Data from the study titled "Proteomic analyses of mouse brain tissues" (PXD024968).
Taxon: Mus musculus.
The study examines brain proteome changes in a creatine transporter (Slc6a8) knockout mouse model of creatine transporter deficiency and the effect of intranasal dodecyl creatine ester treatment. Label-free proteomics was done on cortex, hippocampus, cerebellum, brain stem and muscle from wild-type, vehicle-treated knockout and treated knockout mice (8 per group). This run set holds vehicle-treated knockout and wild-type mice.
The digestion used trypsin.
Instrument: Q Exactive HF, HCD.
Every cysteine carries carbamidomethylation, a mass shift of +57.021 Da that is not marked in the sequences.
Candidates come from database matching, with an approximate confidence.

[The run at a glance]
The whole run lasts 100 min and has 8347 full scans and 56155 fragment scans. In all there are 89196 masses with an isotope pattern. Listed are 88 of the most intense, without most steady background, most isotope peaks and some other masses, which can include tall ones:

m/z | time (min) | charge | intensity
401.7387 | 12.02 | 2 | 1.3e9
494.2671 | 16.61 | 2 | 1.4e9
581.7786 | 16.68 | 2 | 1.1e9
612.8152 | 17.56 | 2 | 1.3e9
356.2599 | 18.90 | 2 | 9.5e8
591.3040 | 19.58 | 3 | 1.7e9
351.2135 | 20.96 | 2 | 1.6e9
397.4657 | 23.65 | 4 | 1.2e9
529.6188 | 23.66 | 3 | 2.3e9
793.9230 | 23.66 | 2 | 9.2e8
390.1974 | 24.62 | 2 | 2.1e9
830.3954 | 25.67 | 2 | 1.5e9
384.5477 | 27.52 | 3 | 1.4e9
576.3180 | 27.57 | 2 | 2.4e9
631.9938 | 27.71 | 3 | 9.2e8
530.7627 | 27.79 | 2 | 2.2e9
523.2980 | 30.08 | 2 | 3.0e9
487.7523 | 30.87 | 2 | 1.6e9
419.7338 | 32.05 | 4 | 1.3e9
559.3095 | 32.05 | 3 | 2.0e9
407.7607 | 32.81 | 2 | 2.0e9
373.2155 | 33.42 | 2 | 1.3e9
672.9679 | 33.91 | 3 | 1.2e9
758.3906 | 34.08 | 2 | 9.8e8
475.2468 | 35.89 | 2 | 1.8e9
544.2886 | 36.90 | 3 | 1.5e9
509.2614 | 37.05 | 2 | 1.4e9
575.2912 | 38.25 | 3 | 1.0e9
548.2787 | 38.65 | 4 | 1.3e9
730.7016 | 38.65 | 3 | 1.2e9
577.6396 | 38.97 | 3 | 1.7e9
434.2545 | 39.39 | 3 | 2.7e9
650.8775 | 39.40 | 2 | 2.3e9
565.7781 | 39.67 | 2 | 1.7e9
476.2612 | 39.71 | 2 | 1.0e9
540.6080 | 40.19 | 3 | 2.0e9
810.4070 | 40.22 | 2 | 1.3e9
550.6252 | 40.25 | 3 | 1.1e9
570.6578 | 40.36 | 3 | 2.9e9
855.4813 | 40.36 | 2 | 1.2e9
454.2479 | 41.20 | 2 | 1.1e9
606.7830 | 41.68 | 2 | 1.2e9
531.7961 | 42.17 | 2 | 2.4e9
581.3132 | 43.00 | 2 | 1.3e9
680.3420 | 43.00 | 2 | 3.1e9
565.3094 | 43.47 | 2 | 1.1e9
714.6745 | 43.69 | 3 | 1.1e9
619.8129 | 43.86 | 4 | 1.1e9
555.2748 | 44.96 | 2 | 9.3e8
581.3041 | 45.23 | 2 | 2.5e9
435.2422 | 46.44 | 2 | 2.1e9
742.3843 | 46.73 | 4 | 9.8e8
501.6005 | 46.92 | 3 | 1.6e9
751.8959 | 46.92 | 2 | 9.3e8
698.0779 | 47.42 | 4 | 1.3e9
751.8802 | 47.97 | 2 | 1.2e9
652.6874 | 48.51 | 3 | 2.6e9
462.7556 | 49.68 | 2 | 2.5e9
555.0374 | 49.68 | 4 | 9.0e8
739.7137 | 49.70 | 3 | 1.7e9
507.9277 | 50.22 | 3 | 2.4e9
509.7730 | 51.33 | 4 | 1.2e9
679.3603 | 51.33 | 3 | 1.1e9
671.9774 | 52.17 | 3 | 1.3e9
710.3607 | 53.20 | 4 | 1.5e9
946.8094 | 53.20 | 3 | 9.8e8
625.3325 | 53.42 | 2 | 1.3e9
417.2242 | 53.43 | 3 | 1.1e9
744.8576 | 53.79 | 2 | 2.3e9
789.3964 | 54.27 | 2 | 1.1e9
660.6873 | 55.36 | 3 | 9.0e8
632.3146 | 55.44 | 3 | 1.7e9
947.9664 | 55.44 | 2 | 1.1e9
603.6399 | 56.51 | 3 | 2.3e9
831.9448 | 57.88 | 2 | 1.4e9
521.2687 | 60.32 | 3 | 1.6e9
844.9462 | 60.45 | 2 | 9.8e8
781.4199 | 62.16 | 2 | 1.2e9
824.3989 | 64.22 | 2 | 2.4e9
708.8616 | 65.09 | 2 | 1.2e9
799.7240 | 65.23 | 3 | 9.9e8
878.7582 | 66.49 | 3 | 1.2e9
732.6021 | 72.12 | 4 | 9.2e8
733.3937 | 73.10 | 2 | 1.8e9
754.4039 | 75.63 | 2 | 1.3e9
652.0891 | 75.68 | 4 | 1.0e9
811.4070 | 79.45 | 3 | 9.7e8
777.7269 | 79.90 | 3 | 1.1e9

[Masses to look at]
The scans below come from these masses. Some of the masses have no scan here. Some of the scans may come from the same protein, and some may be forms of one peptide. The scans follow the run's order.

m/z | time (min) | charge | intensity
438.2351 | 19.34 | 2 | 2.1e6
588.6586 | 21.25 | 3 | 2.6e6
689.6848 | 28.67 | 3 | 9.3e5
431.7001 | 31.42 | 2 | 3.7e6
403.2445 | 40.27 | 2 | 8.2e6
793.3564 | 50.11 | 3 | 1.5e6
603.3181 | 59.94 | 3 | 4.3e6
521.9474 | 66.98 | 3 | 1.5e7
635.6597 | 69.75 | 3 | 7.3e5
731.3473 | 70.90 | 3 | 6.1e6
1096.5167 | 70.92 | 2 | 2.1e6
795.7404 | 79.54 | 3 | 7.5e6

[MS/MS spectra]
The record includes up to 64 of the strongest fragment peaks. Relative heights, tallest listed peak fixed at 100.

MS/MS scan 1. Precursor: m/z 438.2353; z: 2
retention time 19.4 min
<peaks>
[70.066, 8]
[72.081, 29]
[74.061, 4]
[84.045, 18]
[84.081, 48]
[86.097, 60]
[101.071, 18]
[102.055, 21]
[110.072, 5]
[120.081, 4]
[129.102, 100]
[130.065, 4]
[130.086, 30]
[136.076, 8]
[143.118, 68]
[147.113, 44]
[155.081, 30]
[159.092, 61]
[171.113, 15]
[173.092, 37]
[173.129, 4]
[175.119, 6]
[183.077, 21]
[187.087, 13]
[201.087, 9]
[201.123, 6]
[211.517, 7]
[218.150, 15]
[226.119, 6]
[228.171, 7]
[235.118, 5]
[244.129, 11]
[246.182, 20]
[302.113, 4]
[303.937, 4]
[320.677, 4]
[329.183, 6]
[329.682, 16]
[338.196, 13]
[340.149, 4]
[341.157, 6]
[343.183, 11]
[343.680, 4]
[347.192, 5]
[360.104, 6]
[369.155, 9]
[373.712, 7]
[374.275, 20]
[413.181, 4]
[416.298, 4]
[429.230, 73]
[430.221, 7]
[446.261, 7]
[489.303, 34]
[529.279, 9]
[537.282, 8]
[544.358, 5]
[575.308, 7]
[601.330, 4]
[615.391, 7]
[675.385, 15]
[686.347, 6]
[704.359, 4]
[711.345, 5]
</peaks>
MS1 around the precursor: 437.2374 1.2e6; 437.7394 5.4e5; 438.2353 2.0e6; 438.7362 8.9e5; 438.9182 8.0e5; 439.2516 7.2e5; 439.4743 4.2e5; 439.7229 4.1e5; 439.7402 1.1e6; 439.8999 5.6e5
What it could be:
1. EAWDKVK [99%]
Ions assigned: 72.081 -> imm(V); 84.045 -> imm(E-H2O); 84.081 -> imm(K-NH3); 102.055 -> a1; 129.102 -> y1-H2O; 130.086 -> y1-NH3; 147.113 -> y1; 159.092 -> imm(W); 173.092 -> a2; 183.077 -> b2-H2O; 201.087 -> b2; 228.171 -> y2-H2O; 244.129 -> int DK; 246.182 -> y2; 302.113 -> int WD; 329.682 -> y5-NH3(2+); 338.196 -> y5(2+); 369.155 -> b3-H2O; 373.712 -> y6(2+); 374.275 -> y3; 429.230 -> parent-H2O(2+); 489.303 -> y4; 529.279 -> int WDKV; 675.385 -> y5; 711.345 -> b6-H2O

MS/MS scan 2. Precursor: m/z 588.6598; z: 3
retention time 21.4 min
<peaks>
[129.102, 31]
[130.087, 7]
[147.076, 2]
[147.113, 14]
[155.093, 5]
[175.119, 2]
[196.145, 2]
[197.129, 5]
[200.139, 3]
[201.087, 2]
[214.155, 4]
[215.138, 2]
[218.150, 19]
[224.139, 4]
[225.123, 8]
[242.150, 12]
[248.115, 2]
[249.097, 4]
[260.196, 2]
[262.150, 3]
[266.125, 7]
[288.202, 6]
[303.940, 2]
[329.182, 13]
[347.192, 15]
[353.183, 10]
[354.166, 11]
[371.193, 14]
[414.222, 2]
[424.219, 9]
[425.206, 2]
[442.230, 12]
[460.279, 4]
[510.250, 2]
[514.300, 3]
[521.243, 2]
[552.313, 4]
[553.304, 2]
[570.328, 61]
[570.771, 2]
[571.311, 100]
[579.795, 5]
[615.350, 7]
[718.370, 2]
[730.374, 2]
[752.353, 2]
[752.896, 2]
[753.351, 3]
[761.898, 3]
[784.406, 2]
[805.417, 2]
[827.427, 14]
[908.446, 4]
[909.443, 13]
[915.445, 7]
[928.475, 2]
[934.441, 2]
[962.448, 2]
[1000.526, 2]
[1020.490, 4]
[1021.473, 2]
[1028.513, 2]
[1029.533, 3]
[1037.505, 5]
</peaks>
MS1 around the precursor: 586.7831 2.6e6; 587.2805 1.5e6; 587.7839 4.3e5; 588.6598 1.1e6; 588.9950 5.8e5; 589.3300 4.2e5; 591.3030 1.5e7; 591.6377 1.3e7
What it could be:
1. LKDKIHTTPDTPEIR [90%]
Ions assigned: 175.119 -> y1; 288.202 -> y2; 414.222 -> y7(2+); 514.300 -> y4; 615.350 -> y5; 730.374 -> y6; 752.896 -> y13-H2O(2+); 761.898 -> y13(2+); 827.427 -> y7; 928.475 -> y8; 1029.533 -> y9

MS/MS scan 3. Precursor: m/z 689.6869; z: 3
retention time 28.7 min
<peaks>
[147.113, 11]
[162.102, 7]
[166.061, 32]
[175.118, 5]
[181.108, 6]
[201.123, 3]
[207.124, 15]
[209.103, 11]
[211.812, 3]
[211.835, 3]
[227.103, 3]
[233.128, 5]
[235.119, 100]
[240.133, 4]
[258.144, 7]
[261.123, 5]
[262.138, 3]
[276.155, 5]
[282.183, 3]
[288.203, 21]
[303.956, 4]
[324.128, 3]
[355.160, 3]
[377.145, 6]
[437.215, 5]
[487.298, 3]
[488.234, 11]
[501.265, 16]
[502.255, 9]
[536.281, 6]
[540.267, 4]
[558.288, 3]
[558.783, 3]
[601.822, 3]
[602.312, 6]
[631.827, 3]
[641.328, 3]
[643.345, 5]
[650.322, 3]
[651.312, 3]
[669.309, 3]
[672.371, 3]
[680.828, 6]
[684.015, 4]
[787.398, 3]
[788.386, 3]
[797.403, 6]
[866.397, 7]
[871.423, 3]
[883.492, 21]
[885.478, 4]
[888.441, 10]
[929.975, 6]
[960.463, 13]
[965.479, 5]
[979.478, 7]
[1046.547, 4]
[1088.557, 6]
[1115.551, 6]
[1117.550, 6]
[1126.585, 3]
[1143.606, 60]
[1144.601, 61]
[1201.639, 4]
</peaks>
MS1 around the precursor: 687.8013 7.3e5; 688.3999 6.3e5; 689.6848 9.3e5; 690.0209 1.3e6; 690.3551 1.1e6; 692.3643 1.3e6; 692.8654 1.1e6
What it could be:
1. HADLVNSELKYKETYEK [99%]
Ions assigned: 147.113 -> y1; 181.108 -> a2; 209.103 -> b2; 258.144 -> y2-H2O; 276.155 -> y2; 324.128 -> b3; 437.215 -> b4; 536.281 -> b5; 540.267 -> y4; 650.322 -> b6; 669.309 -> y5; 684.015 -> parent-NH3(3+); 797.403 -> y6; 866.397 -> b8; 929.975 -> y15(2+); 960.463 -> y7; 965.479 -> y16(2+); 979.478 -> b9; 1088.557 -> y8; 1201.639 -> y9
Likely interfering peptide: PHPYPALTPEQK [z=2] - 235.119 -> b2; 501.265 -> y4; 602.312 -> y5; 1046.547 -> y9; 1143.606 -> y10

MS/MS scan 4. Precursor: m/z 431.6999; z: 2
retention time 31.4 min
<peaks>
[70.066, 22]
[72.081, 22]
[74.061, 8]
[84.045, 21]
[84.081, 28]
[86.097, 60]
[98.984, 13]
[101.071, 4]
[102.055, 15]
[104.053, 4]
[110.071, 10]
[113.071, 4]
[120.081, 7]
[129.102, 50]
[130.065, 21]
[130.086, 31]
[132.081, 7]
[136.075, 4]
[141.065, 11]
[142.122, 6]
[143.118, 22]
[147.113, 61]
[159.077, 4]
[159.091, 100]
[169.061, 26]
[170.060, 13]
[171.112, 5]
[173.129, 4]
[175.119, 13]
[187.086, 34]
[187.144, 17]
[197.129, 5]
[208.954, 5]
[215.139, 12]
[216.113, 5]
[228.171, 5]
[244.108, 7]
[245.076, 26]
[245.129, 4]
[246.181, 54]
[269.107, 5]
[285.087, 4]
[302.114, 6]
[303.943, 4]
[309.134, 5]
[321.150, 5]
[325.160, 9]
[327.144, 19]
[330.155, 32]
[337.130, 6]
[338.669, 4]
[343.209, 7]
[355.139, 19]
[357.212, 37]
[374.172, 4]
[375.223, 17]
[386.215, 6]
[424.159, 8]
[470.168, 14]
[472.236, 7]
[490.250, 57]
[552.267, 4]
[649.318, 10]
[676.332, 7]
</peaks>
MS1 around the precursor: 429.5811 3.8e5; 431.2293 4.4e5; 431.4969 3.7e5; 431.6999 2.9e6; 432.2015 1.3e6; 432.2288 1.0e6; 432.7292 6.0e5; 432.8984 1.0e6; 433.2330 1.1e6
What it could be:
1. EGWDEVK [99%]
Ions assigned: 72.081 -> imm(V); 84.045 -> imm(E-H2O); 84.081 -> imm(K-NH3); 102.055 -> a1; 129.102 -> y1-H2O; 130.086 -> y1-NH3; 147.113 -> y1; 159.077 -> a2; 159.091 -> imm(W); 169.061 -> b2-H2O; 216.113 -> int GW-CO; 228.171 -> y2-H2O; 244.108 -> int GW; 245.076 -> int DE; 246.181 -> y2; 302.114 -> int WD; 330.155 -> y5-NH3(2+); 338.669 -> y5(2+); 355.139 -> b3-H2O; 357.212 -> y3-H2O; 375.223 -> y3; 470.168 -> b4-H2O; 472.236 -> y4-H2O; 490.250 -> y4; 676.332 -> y5

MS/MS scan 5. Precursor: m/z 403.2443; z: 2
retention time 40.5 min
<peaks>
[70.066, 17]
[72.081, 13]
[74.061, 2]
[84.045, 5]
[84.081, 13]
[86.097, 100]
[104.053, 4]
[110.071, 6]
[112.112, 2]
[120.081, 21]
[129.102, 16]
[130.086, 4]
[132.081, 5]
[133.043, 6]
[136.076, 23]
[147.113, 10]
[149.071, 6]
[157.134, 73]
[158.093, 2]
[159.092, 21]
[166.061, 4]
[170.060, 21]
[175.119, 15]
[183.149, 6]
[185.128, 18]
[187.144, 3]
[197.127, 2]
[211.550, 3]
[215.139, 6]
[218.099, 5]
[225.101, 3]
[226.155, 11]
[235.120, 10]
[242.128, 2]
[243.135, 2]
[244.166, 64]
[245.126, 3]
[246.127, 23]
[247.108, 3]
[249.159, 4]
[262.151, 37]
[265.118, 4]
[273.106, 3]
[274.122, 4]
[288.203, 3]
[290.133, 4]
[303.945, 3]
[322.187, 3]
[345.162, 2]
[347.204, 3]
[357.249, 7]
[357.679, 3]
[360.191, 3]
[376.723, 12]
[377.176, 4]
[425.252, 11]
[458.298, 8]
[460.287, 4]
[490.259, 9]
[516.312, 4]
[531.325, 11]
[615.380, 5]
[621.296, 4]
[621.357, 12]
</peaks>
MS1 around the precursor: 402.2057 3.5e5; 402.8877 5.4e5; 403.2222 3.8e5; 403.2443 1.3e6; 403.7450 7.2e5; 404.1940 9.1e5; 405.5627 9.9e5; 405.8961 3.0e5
What it could be:
1. ALYTLPK [99%]
Ions assigned: 70.066 -> imm(P); 74.061 -> imm(T); 84.081 -> imm(K-NH3); 86.097 -> imm(L/I); 129.102 -> y1-H2O; 130.086 -> y1-NH3; 136.076 -> imm(Y); 147.113 -> y1; 157.134 -> a2; 185.128 -> b2; 187.144 -> int TL-CO; 197.127 -> int TL-H2O; 215.139 -> int TL; 226.155 -> y2-H2O; 244.166 -> y2; 247.108 -> int YT-H2O; 265.118 -> int YT; 357.249 -> y3; 458.298 -> y4; 621.357 -> y5

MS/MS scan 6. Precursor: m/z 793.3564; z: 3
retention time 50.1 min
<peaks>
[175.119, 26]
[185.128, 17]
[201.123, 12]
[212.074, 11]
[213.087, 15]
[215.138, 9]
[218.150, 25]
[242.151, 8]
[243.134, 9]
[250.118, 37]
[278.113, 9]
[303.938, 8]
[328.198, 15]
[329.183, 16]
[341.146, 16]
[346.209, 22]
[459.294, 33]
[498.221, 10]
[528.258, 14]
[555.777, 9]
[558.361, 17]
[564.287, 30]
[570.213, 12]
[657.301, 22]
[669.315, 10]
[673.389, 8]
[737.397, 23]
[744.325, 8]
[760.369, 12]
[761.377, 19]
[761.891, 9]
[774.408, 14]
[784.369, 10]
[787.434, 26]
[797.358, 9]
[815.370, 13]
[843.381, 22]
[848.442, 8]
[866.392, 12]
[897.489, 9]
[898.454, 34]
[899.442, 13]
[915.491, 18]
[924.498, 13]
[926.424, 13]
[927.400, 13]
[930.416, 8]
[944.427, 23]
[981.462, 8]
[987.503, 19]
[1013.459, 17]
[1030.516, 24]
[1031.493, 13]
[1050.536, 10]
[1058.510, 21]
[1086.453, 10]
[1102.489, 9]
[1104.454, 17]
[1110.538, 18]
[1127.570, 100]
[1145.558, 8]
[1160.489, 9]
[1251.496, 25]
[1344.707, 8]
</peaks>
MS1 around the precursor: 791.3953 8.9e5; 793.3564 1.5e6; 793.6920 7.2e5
What it could be:
1. NYLHEWTCM[+15.9949]PDQNDVIQAK [99%]
Ions assigned: 201.123 -> y2-NH3; 213.087 -> int PD; 218.150 -> y2; 242.151 -> int IQ; 250.118 -> a2; 278.113 -> b2; 328.198 -> y3-H2O; 329.183 -> y3-NH3; 341.146 -> int PDQ; 346.209 -> y3; 459.294 -> y4; 528.258 -> b4; 555.777 -> y10-NH3(2+); 558.361 -> y5; 564.287 -> y10(2+); 570.213 -> int PDQND; 657.301 -> b5; 673.389 -> y6; 787.434 -> y7; 843.381 -> b6; 915.491 -> y8; 926.424 -> b7-H2O; 927.400 -> b7-NH3; 944.427 -> b7; 1030.516 -> y9; 1086.453 -> b8-H2O; 1104.454 -> b8; 1110.538 -> y10-NH3; 1127.570 -> y10; 1251.496 -> b9

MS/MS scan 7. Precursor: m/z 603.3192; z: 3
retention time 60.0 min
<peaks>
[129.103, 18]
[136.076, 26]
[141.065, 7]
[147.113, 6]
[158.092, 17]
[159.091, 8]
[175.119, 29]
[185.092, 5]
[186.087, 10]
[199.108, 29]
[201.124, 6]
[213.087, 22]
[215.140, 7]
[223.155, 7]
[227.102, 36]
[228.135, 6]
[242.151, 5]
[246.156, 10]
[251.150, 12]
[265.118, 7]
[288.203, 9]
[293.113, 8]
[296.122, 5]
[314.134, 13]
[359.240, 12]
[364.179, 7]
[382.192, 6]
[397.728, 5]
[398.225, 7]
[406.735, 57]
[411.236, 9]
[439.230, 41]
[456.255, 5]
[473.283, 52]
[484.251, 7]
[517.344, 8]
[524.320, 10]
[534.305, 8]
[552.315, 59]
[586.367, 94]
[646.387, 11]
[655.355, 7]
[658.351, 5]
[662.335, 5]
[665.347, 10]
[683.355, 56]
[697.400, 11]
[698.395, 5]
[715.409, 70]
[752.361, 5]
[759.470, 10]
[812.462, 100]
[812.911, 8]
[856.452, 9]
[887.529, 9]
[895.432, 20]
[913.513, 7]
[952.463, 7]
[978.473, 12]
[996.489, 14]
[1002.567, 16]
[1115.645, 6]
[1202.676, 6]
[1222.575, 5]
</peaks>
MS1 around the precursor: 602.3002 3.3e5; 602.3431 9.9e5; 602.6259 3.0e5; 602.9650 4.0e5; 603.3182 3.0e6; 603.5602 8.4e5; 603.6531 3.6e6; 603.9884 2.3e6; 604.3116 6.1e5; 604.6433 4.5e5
What it could be:
1. TSIHIMPDTPEINLAR [99%]
Ions assigned: 158.092 -> y1-NH3; 175.119 -> y1; 185.092 -> int PD-CO; 199.108 -> int TP; 201.124 -> int SI; 213.087 -> int PD; 223.155 -> int IH-CO; 227.102 -> int PE; 228.135 -> int IN; 246.156 -> y2; 251.150 -> int IH; 296.122 -> int PDT-H2O; 314.134 -> int PDT; 359.240 -> y3; 382.192 -> int HIM; 397.728 -> y7-H2O(2+); 398.225 -> y7-NH3(2+); 406.735 -> y7(2+); 411.236 -> a4; 439.230 -> b4; 456.255 -> y4-NH3; 473.283 -> y4; 524.320 -> a5; 534.305 -> b5-H2O; 552.315 -> b5; 586.367 -> y5; 655.355 -> a6; 665.347 -> b6-H2O; 683.355 -> b6; 697.400 -> y6-H2O; 715.409 -> y6; 812.462 -> y7; 895.432 -> b8; 913.513 -> y8; 978.473 -> b9-H2O; 996.489 -> b9; 1222.575 -> b11
Likely interfering peptide: NAYEESLDQLETLKR [z=3] - 186.087 -> b2; 517.344 -> y4; 646.387 -> y5; 759.470 -> y6; 887.529 -> y7; 1115.645 -> y9; 1202.676 -> y10

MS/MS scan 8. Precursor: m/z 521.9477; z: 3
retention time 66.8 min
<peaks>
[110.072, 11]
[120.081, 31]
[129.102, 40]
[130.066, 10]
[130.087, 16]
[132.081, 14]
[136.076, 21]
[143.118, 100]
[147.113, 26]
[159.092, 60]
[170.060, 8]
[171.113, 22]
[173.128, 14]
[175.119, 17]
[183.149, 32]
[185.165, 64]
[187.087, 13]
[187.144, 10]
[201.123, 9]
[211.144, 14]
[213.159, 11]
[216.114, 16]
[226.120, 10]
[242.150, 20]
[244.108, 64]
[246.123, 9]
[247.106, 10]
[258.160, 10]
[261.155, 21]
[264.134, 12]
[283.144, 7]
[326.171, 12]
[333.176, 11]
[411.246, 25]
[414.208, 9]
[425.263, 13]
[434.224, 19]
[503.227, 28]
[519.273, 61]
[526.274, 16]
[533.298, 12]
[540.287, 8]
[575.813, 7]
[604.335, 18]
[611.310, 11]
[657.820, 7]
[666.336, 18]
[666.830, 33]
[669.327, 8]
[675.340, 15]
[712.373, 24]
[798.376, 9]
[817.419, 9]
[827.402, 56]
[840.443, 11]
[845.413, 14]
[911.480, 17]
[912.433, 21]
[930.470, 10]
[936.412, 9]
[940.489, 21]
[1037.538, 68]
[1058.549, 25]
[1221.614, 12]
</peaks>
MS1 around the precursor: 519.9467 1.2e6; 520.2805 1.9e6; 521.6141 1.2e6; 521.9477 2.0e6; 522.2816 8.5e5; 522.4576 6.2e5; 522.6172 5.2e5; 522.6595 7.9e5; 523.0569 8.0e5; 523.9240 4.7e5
What it could be:
1. GIGWIPLDSVDHVR [99%]
Ions assigned: 110.072 -> imm(H); 143.118 -> a2; 159.092 -> imm(W); 171.113 -> b2; 175.119 -> y1; 326.171 -> int PLD; 411.246 -> y3; 519.273 -> y9(2+); 526.274 -> y4; 575.813 -> y10(2+); 712.373 -> y6; 827.402 -> y7; 940.489 -> y8; 1037.538 -> y9

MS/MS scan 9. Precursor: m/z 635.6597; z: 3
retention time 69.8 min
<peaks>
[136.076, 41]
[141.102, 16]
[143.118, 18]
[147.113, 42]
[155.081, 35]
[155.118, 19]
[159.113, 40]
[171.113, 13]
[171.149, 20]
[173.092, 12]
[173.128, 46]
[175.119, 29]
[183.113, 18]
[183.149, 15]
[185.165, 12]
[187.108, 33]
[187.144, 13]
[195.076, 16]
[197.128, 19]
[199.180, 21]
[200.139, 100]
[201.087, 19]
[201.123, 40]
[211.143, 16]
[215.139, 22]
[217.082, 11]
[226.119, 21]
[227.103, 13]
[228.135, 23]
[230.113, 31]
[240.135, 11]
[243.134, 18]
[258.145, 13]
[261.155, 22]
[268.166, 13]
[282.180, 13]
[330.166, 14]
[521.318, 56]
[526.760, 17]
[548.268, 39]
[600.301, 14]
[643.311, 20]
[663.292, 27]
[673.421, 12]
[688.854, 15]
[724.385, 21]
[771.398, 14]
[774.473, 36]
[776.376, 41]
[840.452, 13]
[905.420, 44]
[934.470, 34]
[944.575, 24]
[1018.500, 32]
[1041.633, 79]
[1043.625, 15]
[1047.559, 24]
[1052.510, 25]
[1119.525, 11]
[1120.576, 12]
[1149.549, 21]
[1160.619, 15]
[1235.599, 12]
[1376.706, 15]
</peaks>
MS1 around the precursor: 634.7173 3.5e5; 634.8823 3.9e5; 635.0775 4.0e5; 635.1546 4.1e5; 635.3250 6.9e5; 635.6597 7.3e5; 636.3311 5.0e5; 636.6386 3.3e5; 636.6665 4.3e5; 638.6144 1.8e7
What it could be:
1. TQEAVSELIYKSDFFK [99%]
Ions assigned: 136.076 -> imm(Y); 147.113 -> y1; 230.113 -> b2; 643.311 -> y5; 688.854 -> y11(2+); 771.398 -> y6; 934.470 -> y7; 1047.559 -> y8; 1160.619 -> y9; 1376.706 -> y11
Likely interfering peptide: NIPGITLLNVSK [z=2] - 228.135 -> b2; 673.421 -> y6; 774.473 -> y7; 944.575 -> y9; 1041.633 -> y10

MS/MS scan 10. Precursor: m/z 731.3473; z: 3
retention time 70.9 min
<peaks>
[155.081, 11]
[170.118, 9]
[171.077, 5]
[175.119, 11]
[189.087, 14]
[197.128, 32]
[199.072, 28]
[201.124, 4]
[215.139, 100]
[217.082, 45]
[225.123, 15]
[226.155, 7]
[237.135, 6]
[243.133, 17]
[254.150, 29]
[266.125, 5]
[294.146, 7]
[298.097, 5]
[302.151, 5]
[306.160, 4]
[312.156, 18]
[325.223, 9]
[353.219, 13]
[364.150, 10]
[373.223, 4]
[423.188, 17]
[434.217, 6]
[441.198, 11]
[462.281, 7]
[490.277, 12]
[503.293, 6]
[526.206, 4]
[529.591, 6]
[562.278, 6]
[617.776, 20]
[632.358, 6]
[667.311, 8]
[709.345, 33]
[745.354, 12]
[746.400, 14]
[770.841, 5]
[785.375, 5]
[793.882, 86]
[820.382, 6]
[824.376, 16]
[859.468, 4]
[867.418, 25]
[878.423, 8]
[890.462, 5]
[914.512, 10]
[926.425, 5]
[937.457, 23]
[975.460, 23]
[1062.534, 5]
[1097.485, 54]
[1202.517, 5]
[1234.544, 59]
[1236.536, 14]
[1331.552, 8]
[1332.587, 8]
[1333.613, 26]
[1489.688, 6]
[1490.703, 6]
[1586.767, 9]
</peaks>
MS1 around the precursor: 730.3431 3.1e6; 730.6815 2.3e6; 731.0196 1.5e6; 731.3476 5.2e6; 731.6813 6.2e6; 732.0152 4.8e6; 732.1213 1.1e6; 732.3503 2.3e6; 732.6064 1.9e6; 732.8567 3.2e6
What it could be:
1. EISEFPGVVHCLDFQQMR [99%]
Ions assigned: 155.081 -> int PG; 175.119 -> y1; 189.087 -> int SE-CO; 199.072 -> int SE-H2O; 201.124 -> int IS; 215.139 -> a2; 217.082 -> int SE; 225.123 -> b2-H2O; 237.135 -> int VH; 243.133 -> b2; 254.150 -> int PGV; 298.097 -> int HC; 302.151 -> int FPG; 306.160 -> y2; 312.156 -> b3-H2O; 353.219 -> int PGVV; 364.150 -> int SEF; 434.217 -> y3; 441.198 -> b4-H2O; 490.277 -> int PGVVH; 526.206 -> int HCLD; 562.278 -> y4; 617.776 -> y9(2+); 667.311 -> y10(2+); 709.345 -> y5; 745.354 -> y12(2+); 785.375 -> y13-NH3(2+); 793.882 -> y13(2+); 824.376 -> y6; 867.418 -> y14(2+); 937.457 -> y7; 975.460 -> y16(2+); 1097.485 -> y8; 1234.544 -> y9; 1333.613 -> y10; 1586.767 -> y13

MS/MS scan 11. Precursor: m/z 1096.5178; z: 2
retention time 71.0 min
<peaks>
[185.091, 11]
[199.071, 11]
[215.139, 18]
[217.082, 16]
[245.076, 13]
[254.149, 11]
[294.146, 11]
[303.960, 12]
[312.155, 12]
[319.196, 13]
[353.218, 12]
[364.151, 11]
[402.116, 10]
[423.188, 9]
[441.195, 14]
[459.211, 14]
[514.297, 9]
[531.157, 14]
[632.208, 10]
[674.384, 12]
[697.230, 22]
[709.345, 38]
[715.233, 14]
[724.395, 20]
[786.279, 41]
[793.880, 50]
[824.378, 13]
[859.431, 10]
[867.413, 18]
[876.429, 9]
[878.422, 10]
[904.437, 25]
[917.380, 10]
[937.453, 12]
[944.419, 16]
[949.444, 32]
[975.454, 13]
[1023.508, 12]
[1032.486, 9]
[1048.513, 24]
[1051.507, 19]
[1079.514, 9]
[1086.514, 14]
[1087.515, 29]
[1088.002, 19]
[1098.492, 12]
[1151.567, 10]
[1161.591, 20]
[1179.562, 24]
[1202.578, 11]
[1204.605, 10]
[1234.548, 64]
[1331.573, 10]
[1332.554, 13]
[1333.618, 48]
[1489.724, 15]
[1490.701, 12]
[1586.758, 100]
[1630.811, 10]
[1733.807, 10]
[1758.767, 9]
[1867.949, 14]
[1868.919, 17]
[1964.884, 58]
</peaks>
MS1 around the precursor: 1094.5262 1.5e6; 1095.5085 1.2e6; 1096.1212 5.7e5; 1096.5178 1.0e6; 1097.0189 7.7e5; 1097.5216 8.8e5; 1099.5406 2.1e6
Same neutral mass as scan 10, at another charge and at about the same time. Recurring here: scan 10's y6, y7, y9, y10, y13, y13(2+), y14(2+) and y16(2+).
What it could be:
1. EISEFPGVVHCLDFQQMR [99%]
Ions assigned: 199.071 -> int SE-H2O; 215.139 -> a2; 217.082 -> int SE; 254.149 -> int PGV; 312.155 -> b3-H2O; 353.218 -> int PGVV; 364.151 -> int SEF; 441.195 -> b4-H2O; 459.211 -> b4; 709.345 -> y5; 793.880 -> y13(2+); 824.378 -> y6; 859.431 -> b8; 867.413 -> y14(2+); 937.453 -> y7; 975.454 -> y16(2+); 1087.515 -> parent-H2O(2+); 1088.002 -> parent-NH3(2+); 1234.548 -> y9; 1333.618 -> y10; 1489.724 -> y12; 1586.758 -> y13; 1733.807 -> y14

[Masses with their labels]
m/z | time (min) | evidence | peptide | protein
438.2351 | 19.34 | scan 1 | EAWDKVK | Neb
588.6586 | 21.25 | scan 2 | LKDKIHTTPDTPEIR | Neb
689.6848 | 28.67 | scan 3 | HADLVNSELKYKETYEK | Neb
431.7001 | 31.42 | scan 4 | EGWDEVK | Neb
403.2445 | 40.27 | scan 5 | ALYTLPK | Neb
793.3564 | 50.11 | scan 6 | NYLHEWTCM[+15.9949]PDQNDVIQAK | Neb
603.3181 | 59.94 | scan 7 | TSIHIMPDTPEINLAR | Neb
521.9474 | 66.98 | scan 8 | GIGWIPLDSVDHVR | Neb
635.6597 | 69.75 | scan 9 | TQEAVSELIYKSDFFK | Neb
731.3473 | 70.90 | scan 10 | EISEFPGVVHCLDFQQMR | Neb
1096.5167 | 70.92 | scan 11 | EISEFPGVVHCLDFQQMR | Neb
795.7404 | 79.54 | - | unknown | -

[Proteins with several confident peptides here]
- Scans 1, 2, 3, 4, 5, 6, 7, 8, 9, 10 and 11: 10 peptides of Nebulin (Neb, A0A571BF58). These scans cover residues 4671-4686, 4699-4705, 4807-4825, 5087-5100, 5209-5225, 5235-5252, 5430-5436, 5473-5479, 5752-5766 and 5771-5786 of its 7523 residues.